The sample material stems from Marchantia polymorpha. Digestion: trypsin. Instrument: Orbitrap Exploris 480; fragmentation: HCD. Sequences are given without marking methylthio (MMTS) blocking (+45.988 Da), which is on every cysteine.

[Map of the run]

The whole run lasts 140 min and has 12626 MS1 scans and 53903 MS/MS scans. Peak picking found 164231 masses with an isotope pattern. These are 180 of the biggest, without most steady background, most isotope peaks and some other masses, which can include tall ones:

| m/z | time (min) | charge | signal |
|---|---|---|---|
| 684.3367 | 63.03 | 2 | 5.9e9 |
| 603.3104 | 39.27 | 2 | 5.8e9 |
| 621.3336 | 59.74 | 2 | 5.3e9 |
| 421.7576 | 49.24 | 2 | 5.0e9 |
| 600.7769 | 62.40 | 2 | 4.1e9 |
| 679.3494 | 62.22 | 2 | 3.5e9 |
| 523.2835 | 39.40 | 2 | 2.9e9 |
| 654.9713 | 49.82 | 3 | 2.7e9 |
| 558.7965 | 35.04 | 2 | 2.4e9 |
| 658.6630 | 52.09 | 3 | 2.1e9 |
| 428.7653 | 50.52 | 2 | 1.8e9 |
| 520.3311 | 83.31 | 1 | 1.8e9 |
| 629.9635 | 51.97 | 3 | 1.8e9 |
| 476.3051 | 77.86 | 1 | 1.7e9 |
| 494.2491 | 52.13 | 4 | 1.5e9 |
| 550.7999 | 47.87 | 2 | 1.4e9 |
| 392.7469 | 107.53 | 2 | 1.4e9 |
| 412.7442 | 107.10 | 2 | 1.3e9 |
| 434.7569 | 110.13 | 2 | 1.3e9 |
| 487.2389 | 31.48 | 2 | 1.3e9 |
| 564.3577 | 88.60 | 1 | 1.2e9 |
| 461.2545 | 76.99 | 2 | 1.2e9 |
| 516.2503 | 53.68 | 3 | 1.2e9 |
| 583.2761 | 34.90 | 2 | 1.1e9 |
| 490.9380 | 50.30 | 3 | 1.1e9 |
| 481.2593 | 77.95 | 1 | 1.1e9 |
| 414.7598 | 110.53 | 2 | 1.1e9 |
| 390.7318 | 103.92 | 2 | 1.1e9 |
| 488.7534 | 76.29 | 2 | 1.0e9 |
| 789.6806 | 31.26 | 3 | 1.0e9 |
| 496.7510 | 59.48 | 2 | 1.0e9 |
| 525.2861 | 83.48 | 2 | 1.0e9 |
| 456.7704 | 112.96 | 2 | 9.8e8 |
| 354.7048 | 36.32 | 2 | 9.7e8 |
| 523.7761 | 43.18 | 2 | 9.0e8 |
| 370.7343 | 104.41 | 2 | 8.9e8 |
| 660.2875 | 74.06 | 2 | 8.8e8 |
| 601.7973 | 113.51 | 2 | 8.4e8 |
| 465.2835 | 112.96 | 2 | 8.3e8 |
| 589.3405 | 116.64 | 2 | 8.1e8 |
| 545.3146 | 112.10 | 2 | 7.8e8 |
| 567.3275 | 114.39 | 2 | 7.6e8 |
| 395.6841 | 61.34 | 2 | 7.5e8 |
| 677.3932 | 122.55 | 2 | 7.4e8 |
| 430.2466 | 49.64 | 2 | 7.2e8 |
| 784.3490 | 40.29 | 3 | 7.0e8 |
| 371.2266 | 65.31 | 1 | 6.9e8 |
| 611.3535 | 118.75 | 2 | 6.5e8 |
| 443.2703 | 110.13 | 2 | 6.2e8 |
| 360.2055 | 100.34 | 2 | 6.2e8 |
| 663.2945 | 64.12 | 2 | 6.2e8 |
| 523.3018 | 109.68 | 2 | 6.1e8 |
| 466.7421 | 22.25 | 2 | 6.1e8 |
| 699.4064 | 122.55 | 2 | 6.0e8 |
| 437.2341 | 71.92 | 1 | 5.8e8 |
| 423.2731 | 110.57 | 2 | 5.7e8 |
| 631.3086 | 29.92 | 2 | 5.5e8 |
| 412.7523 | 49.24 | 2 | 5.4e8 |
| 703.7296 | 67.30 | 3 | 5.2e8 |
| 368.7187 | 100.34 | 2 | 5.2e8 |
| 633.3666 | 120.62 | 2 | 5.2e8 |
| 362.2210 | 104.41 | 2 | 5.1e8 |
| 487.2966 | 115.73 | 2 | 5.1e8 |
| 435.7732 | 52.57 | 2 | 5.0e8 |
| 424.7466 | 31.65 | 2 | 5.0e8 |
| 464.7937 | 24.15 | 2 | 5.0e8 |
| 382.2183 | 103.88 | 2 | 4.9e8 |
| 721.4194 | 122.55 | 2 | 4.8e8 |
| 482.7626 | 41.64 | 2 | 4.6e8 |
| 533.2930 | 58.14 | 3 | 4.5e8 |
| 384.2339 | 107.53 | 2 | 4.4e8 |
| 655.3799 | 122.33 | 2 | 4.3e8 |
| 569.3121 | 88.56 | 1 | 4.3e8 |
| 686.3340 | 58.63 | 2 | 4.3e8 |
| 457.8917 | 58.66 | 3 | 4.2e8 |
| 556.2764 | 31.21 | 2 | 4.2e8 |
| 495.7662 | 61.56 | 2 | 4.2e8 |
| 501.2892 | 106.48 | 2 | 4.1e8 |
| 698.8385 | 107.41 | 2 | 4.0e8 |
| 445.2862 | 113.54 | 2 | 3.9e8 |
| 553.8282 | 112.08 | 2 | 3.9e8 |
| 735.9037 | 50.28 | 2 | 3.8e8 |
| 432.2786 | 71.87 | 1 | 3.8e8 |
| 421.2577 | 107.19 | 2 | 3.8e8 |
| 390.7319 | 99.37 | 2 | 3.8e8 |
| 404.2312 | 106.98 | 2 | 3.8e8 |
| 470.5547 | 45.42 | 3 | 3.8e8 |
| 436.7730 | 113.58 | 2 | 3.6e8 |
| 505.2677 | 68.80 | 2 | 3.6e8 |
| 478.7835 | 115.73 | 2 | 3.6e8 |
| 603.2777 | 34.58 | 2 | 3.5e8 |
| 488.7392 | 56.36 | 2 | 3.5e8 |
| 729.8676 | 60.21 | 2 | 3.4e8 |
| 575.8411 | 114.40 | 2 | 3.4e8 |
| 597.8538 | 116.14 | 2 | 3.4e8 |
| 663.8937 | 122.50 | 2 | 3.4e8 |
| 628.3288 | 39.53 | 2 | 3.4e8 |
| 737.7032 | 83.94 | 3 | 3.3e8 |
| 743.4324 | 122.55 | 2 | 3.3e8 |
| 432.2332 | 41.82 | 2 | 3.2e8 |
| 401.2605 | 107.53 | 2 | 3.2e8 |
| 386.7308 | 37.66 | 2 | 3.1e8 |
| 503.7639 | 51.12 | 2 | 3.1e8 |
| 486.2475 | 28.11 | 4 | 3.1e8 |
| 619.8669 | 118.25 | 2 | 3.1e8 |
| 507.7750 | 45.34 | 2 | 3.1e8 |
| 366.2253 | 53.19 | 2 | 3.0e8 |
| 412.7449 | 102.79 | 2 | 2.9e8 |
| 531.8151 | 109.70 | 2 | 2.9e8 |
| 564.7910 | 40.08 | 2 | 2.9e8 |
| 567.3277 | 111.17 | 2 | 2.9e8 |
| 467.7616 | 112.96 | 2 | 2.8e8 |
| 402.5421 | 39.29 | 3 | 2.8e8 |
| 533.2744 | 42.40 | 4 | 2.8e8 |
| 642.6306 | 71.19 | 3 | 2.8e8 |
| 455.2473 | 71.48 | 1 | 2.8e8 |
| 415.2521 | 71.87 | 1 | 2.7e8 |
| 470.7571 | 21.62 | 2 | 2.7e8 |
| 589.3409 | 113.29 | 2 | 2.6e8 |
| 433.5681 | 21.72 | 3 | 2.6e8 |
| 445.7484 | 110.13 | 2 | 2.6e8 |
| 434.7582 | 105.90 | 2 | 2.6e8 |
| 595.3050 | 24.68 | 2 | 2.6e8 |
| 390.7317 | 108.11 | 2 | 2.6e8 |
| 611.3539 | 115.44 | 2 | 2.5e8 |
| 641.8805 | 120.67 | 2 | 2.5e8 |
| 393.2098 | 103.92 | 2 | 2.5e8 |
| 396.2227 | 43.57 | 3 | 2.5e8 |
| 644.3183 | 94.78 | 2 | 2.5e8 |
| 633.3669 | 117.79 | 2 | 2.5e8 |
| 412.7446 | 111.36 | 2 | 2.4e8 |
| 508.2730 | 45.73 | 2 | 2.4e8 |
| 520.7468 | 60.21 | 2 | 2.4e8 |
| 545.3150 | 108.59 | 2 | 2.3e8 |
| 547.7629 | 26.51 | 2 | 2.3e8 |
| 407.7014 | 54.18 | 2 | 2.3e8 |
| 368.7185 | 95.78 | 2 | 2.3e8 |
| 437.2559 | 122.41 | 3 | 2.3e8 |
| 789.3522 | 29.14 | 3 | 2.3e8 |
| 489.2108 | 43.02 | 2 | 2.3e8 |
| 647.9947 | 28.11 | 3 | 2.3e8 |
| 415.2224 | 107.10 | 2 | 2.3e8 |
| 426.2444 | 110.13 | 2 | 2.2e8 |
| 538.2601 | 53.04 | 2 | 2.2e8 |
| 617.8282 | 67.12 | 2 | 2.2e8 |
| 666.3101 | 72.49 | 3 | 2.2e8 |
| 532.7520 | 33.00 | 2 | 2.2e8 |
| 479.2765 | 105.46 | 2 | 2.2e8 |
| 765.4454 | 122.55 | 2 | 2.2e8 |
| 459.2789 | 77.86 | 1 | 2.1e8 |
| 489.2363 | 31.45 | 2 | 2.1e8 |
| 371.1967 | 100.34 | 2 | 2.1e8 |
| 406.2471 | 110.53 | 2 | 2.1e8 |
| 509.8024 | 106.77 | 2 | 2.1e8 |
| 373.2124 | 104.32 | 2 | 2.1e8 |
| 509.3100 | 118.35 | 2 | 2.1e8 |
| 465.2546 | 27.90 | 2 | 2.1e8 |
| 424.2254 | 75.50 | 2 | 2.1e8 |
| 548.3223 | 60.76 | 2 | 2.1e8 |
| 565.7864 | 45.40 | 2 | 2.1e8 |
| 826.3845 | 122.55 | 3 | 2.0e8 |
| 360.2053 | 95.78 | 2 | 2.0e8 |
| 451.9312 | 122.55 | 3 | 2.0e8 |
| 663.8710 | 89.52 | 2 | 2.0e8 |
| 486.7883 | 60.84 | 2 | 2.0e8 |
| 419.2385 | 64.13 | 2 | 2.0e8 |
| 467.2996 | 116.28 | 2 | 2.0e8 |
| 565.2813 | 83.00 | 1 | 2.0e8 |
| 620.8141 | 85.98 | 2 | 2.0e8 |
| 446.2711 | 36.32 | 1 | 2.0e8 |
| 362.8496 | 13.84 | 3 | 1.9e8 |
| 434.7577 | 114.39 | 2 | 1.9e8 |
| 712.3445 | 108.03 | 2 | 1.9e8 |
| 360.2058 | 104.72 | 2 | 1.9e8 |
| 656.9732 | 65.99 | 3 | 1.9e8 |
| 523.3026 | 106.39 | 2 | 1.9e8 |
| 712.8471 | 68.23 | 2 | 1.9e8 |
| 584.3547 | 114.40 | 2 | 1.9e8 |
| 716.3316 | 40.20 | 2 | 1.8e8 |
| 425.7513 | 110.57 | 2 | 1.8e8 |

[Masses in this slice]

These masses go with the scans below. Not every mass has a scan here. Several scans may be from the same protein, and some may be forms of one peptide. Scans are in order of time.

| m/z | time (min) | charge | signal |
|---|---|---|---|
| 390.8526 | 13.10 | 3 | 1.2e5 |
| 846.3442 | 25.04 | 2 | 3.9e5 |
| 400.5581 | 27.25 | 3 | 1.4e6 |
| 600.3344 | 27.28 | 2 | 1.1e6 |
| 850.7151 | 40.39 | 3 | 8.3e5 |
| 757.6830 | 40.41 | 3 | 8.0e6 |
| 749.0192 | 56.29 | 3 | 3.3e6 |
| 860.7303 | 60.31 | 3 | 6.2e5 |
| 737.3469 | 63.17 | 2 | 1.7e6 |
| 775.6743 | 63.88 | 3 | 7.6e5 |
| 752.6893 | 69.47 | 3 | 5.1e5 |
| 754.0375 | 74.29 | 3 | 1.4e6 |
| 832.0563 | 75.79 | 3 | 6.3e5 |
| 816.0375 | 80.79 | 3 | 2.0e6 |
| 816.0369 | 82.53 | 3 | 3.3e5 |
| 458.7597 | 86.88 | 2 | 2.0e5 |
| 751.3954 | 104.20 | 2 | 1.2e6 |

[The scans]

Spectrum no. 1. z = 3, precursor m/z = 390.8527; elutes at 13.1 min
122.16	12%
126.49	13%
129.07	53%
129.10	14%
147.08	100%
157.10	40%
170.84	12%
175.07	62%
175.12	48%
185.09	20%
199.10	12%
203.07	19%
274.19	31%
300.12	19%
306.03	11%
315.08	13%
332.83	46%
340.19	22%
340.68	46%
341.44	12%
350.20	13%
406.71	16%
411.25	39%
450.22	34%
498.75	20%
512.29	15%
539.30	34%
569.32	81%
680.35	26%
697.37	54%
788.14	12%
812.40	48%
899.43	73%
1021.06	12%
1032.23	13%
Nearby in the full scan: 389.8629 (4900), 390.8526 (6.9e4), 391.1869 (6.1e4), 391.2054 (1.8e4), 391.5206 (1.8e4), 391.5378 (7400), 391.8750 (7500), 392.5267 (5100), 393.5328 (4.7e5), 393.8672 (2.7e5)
Candidate: SSPSDQGTHVR, probability 99%
From: Uncharacterized protein (AXG93_1823s1020, A0A176VWK6)
Ions assigned: a2 147.08, int. SP-CO 157.10, b2 175.07, y1 175.12, int. SP 185.09, int. SD 203.07, y2 274.19, int. PSD 300.12, y9(3+) 332.83, y6-H2O(2+) 340.19, y6-NH3(2+) 340.68, y7(2+) 406.71, y3 411.25, y8(2+) 450.22, y9(2+) 498.75, y4 512.29, y5 569.32, y6-NH3 680.35, y6 697.37, y7 812.40, y8 899.43

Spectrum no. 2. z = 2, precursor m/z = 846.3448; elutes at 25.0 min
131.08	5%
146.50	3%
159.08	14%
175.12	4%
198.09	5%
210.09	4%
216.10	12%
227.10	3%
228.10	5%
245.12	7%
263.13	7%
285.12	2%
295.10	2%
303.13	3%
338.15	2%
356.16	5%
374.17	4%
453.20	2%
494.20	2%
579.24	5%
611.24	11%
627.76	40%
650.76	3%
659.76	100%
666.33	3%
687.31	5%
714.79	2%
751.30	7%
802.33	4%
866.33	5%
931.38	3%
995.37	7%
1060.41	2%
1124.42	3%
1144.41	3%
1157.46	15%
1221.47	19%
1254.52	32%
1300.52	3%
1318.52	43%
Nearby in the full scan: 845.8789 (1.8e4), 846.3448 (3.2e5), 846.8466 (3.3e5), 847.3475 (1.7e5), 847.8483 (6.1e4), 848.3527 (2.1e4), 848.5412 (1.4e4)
Candidate: ASSQPPEEDQEM(ox)GDR, probability 99%
From: Uncharacterized protein (AXG93_1823s1020, A0A176VWK6)
Ions assigned: a2 131.08, b2 159.08, y1 175.12, int. SQ-H2O 198.09, int. SQ 216.10, int. PE 227.10, b3-H2O 228.10, int. SSQ-H2O 285.12, int. SSQ 303.13, b4-H2O 356.16, b4 374.17, int. PPEE 453.20, y4 494.20, y10-CH4SO(2+) 579.24, y10(2+) 611.24, y11-CH4SO(2+) 627.76, y11-H2O(2+) 650.76, y11(2+) 659.76, y6-CH4SO 687.31, y12-H2O(2+) 714.79, y6 751.30, y7-CH4SO 802.33, y7 866.33, y8-CH4SO 931.38, y8 995.37, y9-CH4SO 1060.41, y9 1124.42, y10-CH4SO 1157.46, y10 1221.47, y11-CH4SO 1254.52, y11-H2O 1300.52, y11 1318.52

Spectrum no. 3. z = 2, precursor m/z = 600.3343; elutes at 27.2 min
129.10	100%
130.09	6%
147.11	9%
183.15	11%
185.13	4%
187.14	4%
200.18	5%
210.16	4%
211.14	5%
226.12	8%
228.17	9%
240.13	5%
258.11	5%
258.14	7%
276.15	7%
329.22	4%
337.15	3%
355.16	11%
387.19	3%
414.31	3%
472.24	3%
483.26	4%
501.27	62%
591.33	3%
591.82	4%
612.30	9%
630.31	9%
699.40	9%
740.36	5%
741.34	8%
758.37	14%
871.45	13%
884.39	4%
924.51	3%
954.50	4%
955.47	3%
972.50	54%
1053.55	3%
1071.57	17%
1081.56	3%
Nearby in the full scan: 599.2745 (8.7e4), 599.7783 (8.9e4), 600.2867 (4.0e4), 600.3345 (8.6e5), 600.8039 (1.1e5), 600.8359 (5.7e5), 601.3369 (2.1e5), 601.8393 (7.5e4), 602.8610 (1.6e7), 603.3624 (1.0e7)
Candidate: KVTLQEPQEK, probability 99%
From: Uncharacterized protein (AXG93_1823s1020, A0A176VWK6)
Ions assigned: y1-H2O 129.10, y1-NH3 130.09, y1 147.11, a2 200.18, b2-H2O 210.16, b2-NH3 211.14, int. PQ 226.12, b2 228.17, int. QE 258.11, y2-H2O 258.14, y2 276.15, b3 329.22, int. QEP-H2O 337.15, int. QEP 355.16, y3-NH3 387.19, int. TLQE 472.24, y4-H2O 483.26, y4 501.27, parent-H2O(2+) 591.33, parent-NH3(2+) 591.82, y5-H2O 612.30, y5 630.31, b6 699.40, y6-H2O 740.36, y6-NH3 741.34, y6 758.37, y7 871.45, b8 924.51, y8-H2O 954.50, y8-NH3 955.47, y8 972.50, b9 1053.55, y9 1071.57

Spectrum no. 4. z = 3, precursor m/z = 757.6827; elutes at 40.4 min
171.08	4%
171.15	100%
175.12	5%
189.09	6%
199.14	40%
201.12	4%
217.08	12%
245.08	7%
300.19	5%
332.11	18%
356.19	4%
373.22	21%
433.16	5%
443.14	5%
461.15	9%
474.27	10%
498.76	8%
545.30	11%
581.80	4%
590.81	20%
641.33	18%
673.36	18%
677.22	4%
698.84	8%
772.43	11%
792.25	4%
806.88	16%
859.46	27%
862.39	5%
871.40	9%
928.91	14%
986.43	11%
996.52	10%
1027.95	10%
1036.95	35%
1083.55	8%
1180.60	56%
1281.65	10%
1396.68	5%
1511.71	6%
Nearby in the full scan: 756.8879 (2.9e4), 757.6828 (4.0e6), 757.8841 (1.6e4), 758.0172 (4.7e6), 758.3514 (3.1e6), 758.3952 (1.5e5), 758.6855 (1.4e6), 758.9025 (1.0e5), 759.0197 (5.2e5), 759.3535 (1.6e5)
Candidate: VVTDDETDDTPSHSVQATPTR, probability 99%
From: Uncharacterized protein (AXG93_1823s1020, A0A176VWK6)
Ions assigned: a2 171.15, y1 175.12, int. TD-CO 189.09, b2 199.14, int. VT 201.12, int. TD 217.08, int. DE 245.08, b3 300.19, int. TDD 332.11, y3-NH3 356.19, y3 373.22, int. TDDT 433.16, int. TDDE 461.15, y4 474.27, y9(2+) 498.76, y5 545.30, y11-H2O(2+) 581.80, y11(2+) 590.81, y12(2+) 641.33, y6 673.36, y13(2+) 698.84, y7 772.43, y15(2+) 806.88, y8 859.46, y16-H2O(2+) 862.39, y16(2+) 871.40, y17(2+) 928.91, y18(2+) 986.43, y9 996.52, y19-H2O(2+) 1027.95, y19(2+) 1036.95, y10 1083.55, y11 1180.60, y12 1281.65, y13 1396.68, y14 1511.71

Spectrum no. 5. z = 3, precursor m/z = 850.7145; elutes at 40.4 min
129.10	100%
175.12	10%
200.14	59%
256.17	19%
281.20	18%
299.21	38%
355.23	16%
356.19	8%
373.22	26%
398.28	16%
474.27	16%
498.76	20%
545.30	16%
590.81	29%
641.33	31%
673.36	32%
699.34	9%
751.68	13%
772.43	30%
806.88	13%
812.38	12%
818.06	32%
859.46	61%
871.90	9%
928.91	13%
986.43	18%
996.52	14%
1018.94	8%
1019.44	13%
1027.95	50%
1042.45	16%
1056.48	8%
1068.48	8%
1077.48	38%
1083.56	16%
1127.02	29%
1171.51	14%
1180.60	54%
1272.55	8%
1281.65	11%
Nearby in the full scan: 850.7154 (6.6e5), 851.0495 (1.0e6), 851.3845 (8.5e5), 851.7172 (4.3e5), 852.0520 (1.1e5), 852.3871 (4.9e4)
Compared with scan 4, this peptide measures about 279.10 Da heavier. Shared peaks include scan 4's y10, y11, y11(2+), y12, y12(2+), y15(2+), y17(2+) and y18(2+).
Candidate: AKVVT(ph)DDETDDTPSHSVQATPTR, probability 95%
From: Uncharacterized protein (AXG93_1823s1020, A0A176VWK6)
Ions assigned: y1 175.12, b2 200.14, b3-H2O 281.20, b3 299.21, y3-NH3 356.19, y3 373.22, b4 398.28, y4 474.27, y9(2+) 498.76, y5 545.30, y11(2+) 590.81, y12(2+) 641.33, y6 673.36, y7 772.43, y15(2+) 806.88, parent-H3PO4(3+) 818.06, y8 859.46, y17(2+) 928.91, y18(2+) 986.43, y9 996.52, y19-H3PO4(2+) 1027.95, b10-H3PO4 1056.48, y20-H3PO4(2+) 1077.48, y10 1083.56, y21-H3PO4(2+) 1127.02, b11-H3PO4 1171.51, y11 1180.60, b12-H3PO4 1272.55, y12 1281.65

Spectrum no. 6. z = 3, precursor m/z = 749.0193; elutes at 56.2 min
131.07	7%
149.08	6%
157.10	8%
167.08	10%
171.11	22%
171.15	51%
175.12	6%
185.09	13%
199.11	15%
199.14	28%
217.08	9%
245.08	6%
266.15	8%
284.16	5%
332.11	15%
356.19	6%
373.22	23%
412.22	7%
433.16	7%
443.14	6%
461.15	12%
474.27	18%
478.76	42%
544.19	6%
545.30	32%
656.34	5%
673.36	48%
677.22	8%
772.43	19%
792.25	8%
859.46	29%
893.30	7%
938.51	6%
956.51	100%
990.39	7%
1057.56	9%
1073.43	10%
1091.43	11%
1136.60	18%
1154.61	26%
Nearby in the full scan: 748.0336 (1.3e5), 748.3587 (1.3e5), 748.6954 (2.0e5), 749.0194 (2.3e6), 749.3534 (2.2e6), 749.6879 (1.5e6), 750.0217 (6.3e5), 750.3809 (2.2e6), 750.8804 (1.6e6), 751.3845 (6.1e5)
Candidate: VVTDDETDDTPTPSVQATPTR, probability 99%
From: Uncharacterized protein (AXG93_1823s1020, A0A176VWK6)
Ions assigned: int. PS-CO 157.10, int. PS-H2O 167.08, int. TP-CO 171.11, a2 171.15, y1 175.12, int. PS 185.09, int. TP 199.11, b2 199.14, int. TD 217.08, int. DE 245.08, int. PSV-H2O 266.15, int. PSV 284.16, int. TDD 332.11, y3-NH3 356.19, y3 373.22, int. PSVQ 412.22, int. TDDT 433.16, int. TDDE 461.15, y4 474.27, y9(2+) 478.76, y5 545.30, y6-NH3 656.34, y6 673.36, y7 772.43, y8 859.46, y9-H2O 938.51, y9 956.51, b9 990.39, y10 1057.56, b10-H2O 1073.43, b10 1091.43, y11-H2O 1136.60, y11 1154.61

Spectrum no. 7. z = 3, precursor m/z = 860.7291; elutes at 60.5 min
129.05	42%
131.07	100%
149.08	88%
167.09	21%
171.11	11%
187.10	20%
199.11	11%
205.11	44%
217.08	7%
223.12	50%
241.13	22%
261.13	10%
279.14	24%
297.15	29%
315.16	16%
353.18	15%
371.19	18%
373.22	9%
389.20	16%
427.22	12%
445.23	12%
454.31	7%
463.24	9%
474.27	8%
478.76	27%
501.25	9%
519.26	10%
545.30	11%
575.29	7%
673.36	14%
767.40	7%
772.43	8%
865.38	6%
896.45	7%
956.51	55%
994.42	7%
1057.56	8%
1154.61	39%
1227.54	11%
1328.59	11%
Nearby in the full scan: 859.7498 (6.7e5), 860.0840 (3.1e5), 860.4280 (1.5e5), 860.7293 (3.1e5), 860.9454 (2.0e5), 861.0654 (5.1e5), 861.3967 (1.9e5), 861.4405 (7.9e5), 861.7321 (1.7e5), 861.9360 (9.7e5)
Relative to scan 6, the neutral mass is about 335.13 Da heavier. The peaks in common include that scan's y4, y5, y6, y7, y9, y9(2+), y10 and y11.
Candidate: VRVVT(ph)DDETDDTPTPSVQATPTR, probability 98%
From: Uncharacterized protein (AXG93_1823s1020, A0A176VWK6)
Ions assigned: int. SVQ-H2O 297.15, int. SVQ 315.16, int. ATPT 371.19, y3 373.22, b4 454.31, y4 474.27, y9(2+) 478.76, y5 545.30, y6 673.36, b7-H3PO4 767.40, y7 772.43, b7 865.38, b8-H3PO4 896.45, y9 956.51, b8 994.42, y10 1057.56, y11 1154.61, b11-H3PO4 1227.54, b12-H3PO4 1328.59

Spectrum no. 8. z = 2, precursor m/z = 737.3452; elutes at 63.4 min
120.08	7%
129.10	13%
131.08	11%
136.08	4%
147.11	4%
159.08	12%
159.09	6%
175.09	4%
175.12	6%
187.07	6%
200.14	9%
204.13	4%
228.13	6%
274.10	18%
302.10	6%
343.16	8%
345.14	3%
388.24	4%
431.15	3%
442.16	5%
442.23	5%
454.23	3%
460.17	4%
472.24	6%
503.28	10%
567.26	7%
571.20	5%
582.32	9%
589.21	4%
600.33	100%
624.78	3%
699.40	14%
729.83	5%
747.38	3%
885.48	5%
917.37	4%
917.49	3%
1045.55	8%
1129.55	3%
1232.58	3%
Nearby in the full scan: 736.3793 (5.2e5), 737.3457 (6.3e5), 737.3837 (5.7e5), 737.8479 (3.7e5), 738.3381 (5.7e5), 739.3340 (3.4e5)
Candidate: SADADEWVPPSATK, probability 99%
From: Uncharacterized protein (AXG93_1823s1020, A0A176VWK6)
Ions assigned: y1-H2O 129.10, a2 131.08, y1 147.11, b2 159.08, imm W 159.09, int. AD 187.07, b3 274.10, int. DAD 302.10, b4 345.14, b5-H2O 442.16, int. PPSAT 454.23, b5 460.17, y5 503.28, b6-H2O 571.20, y6-H2O 582.32, b6 589.21, y6 600.33, y7 699.40, y8 885.48, y10 1129.55

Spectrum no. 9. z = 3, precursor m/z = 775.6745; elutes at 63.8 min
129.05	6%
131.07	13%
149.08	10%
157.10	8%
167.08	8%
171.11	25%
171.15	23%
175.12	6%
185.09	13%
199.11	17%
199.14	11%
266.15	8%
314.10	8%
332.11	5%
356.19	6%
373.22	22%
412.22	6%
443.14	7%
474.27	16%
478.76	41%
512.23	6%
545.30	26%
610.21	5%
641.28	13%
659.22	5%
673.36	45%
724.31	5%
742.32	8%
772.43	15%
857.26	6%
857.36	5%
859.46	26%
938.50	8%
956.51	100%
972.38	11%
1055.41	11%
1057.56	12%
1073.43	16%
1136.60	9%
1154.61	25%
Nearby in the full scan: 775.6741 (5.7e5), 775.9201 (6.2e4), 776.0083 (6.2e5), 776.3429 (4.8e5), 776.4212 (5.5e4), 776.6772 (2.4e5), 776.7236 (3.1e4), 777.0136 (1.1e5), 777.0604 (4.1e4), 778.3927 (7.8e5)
Compared with scan 6, this peptide measures about 79.97 Da heavier. Shared peaks include that scan's y5, y6, y7, y8, y9, y9(2+), y10 and y11.
Candidate: VVT(ph)DDETDDTPTPSVQATPTR, probability 95%
From: Uncharacterized protein (AXG93_1823s1020, A0A176VWK6)
Ions assigned: int. PS-CO 157.10, int. PS-H2O 167.08, int. TP-CO 171.11, a2 171.15, y1 175.12, int. PS 185.09, int. TP 199.11, b2 199.14, int. TDD-H2O 314.10, int. TDD 332.11, y3-NH3 356.19, y3 373.22, int. PSVQ 412.22, y4 474.27, y9(2+) 478.76, b5-H3PO4 512.23, y5 545.30, b5 610.21, b6-H3PO4 641.28, y6 673.36, b7-H3PO4 742.32, y7 772.43, b8-H3PO4 857.36, y8 859.46, y9-H2O 938.50, y9 956.51, b9-H3PO4 972.38, y10 1057.56, b10-H3PO4 1073.43, y11-H2O 1136.60, y11 1154.61

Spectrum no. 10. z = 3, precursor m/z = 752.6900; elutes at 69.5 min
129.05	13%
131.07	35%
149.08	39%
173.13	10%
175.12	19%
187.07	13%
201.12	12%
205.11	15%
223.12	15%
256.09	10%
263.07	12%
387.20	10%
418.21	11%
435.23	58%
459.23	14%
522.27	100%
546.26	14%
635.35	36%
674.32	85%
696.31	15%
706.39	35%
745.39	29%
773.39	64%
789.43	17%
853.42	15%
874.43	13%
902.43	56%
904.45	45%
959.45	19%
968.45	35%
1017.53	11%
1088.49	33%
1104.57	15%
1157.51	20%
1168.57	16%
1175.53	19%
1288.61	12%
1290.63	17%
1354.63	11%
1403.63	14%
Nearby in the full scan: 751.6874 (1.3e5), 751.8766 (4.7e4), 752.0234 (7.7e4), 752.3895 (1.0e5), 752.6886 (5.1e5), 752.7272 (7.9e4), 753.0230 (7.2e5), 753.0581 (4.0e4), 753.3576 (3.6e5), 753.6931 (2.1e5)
Candidate: RGSASSQVEGESLDM(ox)ALSPYR, probability 99%
From: Uncharacterized protein (AXG93_1823s1020, A0A176VWK6)
Ions assigned: int. SL-CO 173.13, y1 175.12, int. EG 187.07, int. SL 201.12, int. DM(ox) 263.07, b8(2+) 387.20, y3-NH3 418.21, y3 435.23, b5 459.23, y4 522.27, b6 546.26, y5 635.35, b7 674.32, y6 706.39, a8 745.39, b8 773.39, y7-CH4SO 789.43, y7 853.42, a9 874.43, b9 902.43, y8-CH4SO 904.45, b10 959.45, y8 968.45, y9-CH4SO 1017.53, b11 1088.49, y10-CH4SO 1104.57, b12-H2O 1157.51, y10 1168.57, b12 1175.53, b13 1288.61, y12-CH4SO 1290.63, y12 1354.63, b14 1403.63

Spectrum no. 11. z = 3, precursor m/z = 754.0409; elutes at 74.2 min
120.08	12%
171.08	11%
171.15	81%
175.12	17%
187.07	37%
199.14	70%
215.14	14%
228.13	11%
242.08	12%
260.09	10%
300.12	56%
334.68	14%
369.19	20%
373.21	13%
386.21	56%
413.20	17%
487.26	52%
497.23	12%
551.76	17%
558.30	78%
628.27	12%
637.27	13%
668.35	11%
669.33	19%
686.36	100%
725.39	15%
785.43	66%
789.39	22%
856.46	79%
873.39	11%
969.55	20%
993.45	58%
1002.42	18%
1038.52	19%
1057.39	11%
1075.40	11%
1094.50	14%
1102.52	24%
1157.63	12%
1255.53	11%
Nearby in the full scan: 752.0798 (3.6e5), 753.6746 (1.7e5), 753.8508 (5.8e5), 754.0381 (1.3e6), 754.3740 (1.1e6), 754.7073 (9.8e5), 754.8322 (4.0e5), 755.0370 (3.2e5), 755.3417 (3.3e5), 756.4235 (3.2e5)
Candidate: VVIDDDTDETSTLAVQATPNR, probability 90%
From: Uncharacterized protein (AXG93_1823s1020, A0A176VWK6)
Ions assigned: a2 171.15, y1 175.12, b2 199.14, int. TL 215.14, int. VQ 228.13, y6-H2O(2+) 334.68, y3-NH3 369.19, int. STLA 373.21, y3 386.21, y4 487.26, y5 558.30, y6-H2O 668.35, y6-NH3 669.33, y6 686.36, y7 785.43, y8 856.46, b8 873.39, y9 969.55, b9 1002.42, y11 1157.63

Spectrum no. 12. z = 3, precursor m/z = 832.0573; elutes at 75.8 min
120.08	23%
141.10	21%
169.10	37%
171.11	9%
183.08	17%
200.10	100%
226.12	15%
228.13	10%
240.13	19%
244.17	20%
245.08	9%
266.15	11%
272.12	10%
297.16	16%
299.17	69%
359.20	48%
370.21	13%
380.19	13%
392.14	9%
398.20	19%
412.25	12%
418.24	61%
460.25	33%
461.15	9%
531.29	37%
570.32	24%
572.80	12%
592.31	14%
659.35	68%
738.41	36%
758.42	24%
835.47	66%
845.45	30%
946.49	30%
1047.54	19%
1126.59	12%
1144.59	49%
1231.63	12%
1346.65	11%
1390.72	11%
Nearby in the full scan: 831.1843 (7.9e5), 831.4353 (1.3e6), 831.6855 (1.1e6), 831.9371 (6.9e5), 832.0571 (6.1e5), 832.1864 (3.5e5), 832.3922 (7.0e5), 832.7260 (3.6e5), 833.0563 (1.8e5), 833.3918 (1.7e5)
Candidate: AQVISEDEFEDSPTTSVQATPSR, probability 99%
From: Uncharacterized protein (AXG93_1823s1020, A0A176VWK6)
Ions assigned: imm F 120.08, b2-NH3 183.08, b2 200.10, int. QV 228.13, int. ED 245.08, y5(2+) 266.15, b3 299.17, y3 359.20, int. DEF 392.14, int. QATP 398.20, b4 412.25, y4 460.25, int. SEDE 461.15, y5 531.29, y11(2+) 572.80, y6 659.35, y7 758.42, y8 845.45, y9 946.49, y10 1047.54, y11-H2O 1126.59, y11 1144.59, y12 1231.63, y13 1346.65

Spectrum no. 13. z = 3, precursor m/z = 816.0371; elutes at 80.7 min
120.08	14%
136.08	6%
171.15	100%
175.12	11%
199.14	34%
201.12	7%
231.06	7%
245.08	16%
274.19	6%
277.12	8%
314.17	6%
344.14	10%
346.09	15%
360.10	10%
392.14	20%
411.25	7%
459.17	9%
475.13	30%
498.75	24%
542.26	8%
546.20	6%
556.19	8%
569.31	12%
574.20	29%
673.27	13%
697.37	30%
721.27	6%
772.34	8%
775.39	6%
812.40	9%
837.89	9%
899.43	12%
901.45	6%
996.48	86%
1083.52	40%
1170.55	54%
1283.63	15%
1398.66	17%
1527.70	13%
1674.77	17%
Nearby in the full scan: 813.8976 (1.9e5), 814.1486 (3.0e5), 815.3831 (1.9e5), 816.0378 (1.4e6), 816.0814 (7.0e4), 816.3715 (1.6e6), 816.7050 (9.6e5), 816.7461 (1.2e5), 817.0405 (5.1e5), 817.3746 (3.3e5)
Relative to scan 1, the neutral mass is about 1275.55 Da heavier. The peaks in common include that scan's y1, y2, y3, y5, y6, y7, y8 and y9(2+).
Candidate: VVDDDEVFEDLSSPSDQGTHVR, probability 99%
From: Uncharacterized protein (AXG93_1823s1020, A0A176VWK6)
Ions assigned: imm F 120.08, a2 171.15, y1 175.12, b2 199.14, int. LS 201.12, int. DD 231.06, int. DE 245.08, y2 274.19, int. FE 277.12, b3 314.17, int. DEV 344.14, int. DDD 346.09, int. DDE 360.10, int. FED 392.14, y3 411.25, int. DDEV 459.17, int. DDDE 475.13, y9(2+) 498.75, y10(2+) 542.26, y5 569.31, b6 673.27, y6 697.37, b7 772.34, y7 812.40, y15(2+) 837.89, y8 899.43, y9 996.48, y10 1083.52, y11 1170.55, y12 1283.63, y13 1398.66, y14 1527.70, y15 1674.77

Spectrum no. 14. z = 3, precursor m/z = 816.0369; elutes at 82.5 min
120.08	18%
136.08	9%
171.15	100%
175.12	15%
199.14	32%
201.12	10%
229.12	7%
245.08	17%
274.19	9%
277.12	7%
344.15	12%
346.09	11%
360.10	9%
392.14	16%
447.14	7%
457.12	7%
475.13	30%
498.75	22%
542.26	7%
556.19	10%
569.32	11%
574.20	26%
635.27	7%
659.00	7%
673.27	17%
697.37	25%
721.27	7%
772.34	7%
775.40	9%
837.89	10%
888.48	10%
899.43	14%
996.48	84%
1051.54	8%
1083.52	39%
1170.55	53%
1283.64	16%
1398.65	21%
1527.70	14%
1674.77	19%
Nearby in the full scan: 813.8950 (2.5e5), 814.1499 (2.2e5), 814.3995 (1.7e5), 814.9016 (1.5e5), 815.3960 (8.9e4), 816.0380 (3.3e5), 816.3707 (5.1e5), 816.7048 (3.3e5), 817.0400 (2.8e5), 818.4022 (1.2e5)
The same precursor as scan 13, but 2 min later. The peaks in common include scan 13's y10, y10(2+), y11, y12, y13, y14, y15 and y15(2+).
Candidate: VVDDDEVFEDLSSPSDQGTHVR, probability 99%
From: Uncharacterized protein (AXG93_1823s1020, A0A176VWK6)
Ions assigned: imm F 120.08, a2 171.15, y1 175.12, b2 199.14, int. LS 201.12, int. EV 229.12, int. DE 245.08, y2 274.19, int. FE 277.12, int. DEV 344.15, int. DDD 346.09, int. DDE 360.10, int. FED 392.14, int. DDDE 475.13, y9(2+) 498.75, y10(2+) 542.26, y5 569.32, b6 673.27, y6 697.37, b7 772.34, y15(2+) 837.89, y8 899.43, y9 996.48, y10 1083.52, y11 1170.55, y12 1283.64, y13 1398.65, y14 1527.70, y15 1674.77

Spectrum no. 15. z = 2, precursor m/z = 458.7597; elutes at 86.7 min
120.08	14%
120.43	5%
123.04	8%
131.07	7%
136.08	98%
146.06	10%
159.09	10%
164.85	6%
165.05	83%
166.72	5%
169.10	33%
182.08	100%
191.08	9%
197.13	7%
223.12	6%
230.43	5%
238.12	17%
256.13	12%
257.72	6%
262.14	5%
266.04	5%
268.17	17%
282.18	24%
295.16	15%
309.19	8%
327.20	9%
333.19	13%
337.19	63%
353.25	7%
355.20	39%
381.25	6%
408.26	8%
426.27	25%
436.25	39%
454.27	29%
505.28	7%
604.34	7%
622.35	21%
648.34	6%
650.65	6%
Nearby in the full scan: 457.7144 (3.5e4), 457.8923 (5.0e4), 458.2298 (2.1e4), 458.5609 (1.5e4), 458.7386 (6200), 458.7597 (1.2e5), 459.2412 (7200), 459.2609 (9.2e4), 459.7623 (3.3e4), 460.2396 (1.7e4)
Candidate: VPASVPALY, probability 98%
From: Uncharacterized protein (AXG93_1823s1020, A0A176VWK6)
Ions assigned: imm Y 136.08, int. PA 169.10, y1 182.08, b2 197.13, int. PAS-H2O 238.12, int. PAS 256.13, b3 268.17, int. PAL 282.18, y2 295.16, a4 327.20, b4-H2O 337.19, b4 355.20, int. VPAL 381.25, a5 426.27, b5-H2O 436.25, b5 454.27, b7-H2O 604.34, b7 622.35

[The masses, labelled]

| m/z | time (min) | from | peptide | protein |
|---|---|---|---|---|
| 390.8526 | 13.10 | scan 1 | SSPSDQGTHVR | Uncharacterized protein (A0A176VWK6) |
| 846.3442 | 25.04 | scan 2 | ASSQPPEEDQEM(ox)GDR | Uncharacterized protein (A0A176VWK6) |
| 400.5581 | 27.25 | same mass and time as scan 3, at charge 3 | KVTLQEPQEK | Uncharacterized protein (A0A176VWK6) |
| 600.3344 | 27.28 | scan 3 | KVTLQEPQEK | Uncharacterized protein (A0A176VWK6) |
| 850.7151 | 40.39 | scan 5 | AKVVT(ph)DDETDDTPSHSVQATPTR | Uncharacterized protein (A0A176VWK6) |
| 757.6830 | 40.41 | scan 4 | VVTDDETDDTPSHSVQATPTR | Uncharacterized protein (A0A176VWK6) |
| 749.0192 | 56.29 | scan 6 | VVTDDETDDTPTPSVQATPTR | Uncharacterized protein (A0A176VWK6) |
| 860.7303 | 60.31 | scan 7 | VRVVT(ph)DDETDDTPTPSVQATPTR | Uncharacterized protein (A0A176VWK6) |
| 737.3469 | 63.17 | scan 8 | SADADEWVPPSATK | Uncharacterized protein (A0A176VWK6) |
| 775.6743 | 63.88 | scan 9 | VVT(ph)DDETDDTPTPSVQATPTR | Uncharacterized protein (A0A176VWK6) |
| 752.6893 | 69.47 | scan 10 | RGSASSQVEGESLDM(ox)ALSPYR | Uncharacterized protein (A0A176VWK6) |
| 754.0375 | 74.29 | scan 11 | VVIDDDTDETSTLAVQATPNR | Uncharacterized protein (A0A176VWK6) |
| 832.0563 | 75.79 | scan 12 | AQVISEDEFEDSPTTSVQATPSR | Uncharacterized protein (A0A176VWK6) |
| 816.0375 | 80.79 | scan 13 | VVDDDEVFEDLSSPSDQGTHVR | Uncharacterized protein (A0A176VWK6) |
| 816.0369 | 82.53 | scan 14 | VVDDDEVFEDLSSPSDQGTHVR | Uncharacterized protein (A0A176VWK6) |
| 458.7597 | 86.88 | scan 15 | VPASVPALY | Uncharacterized protein (A0A176VWK6) |
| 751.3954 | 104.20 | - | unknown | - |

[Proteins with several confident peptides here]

- Scans 1, 2, 3, 4, 5, 6, 7, 8, 9, 10, 11, 12, 13, 14 and 15: 13 peptides of Uncharacterized protein (AXG93_1823s1020, A0A176VWK6). These scans cover residues 1608-1617, 1624-1632, 1668-1690, 1698-1720, 1728-1750, 1760-1780, 1789-1810, 1817-1830, 1838-1852 and 1866-1886 of its 1905 residues.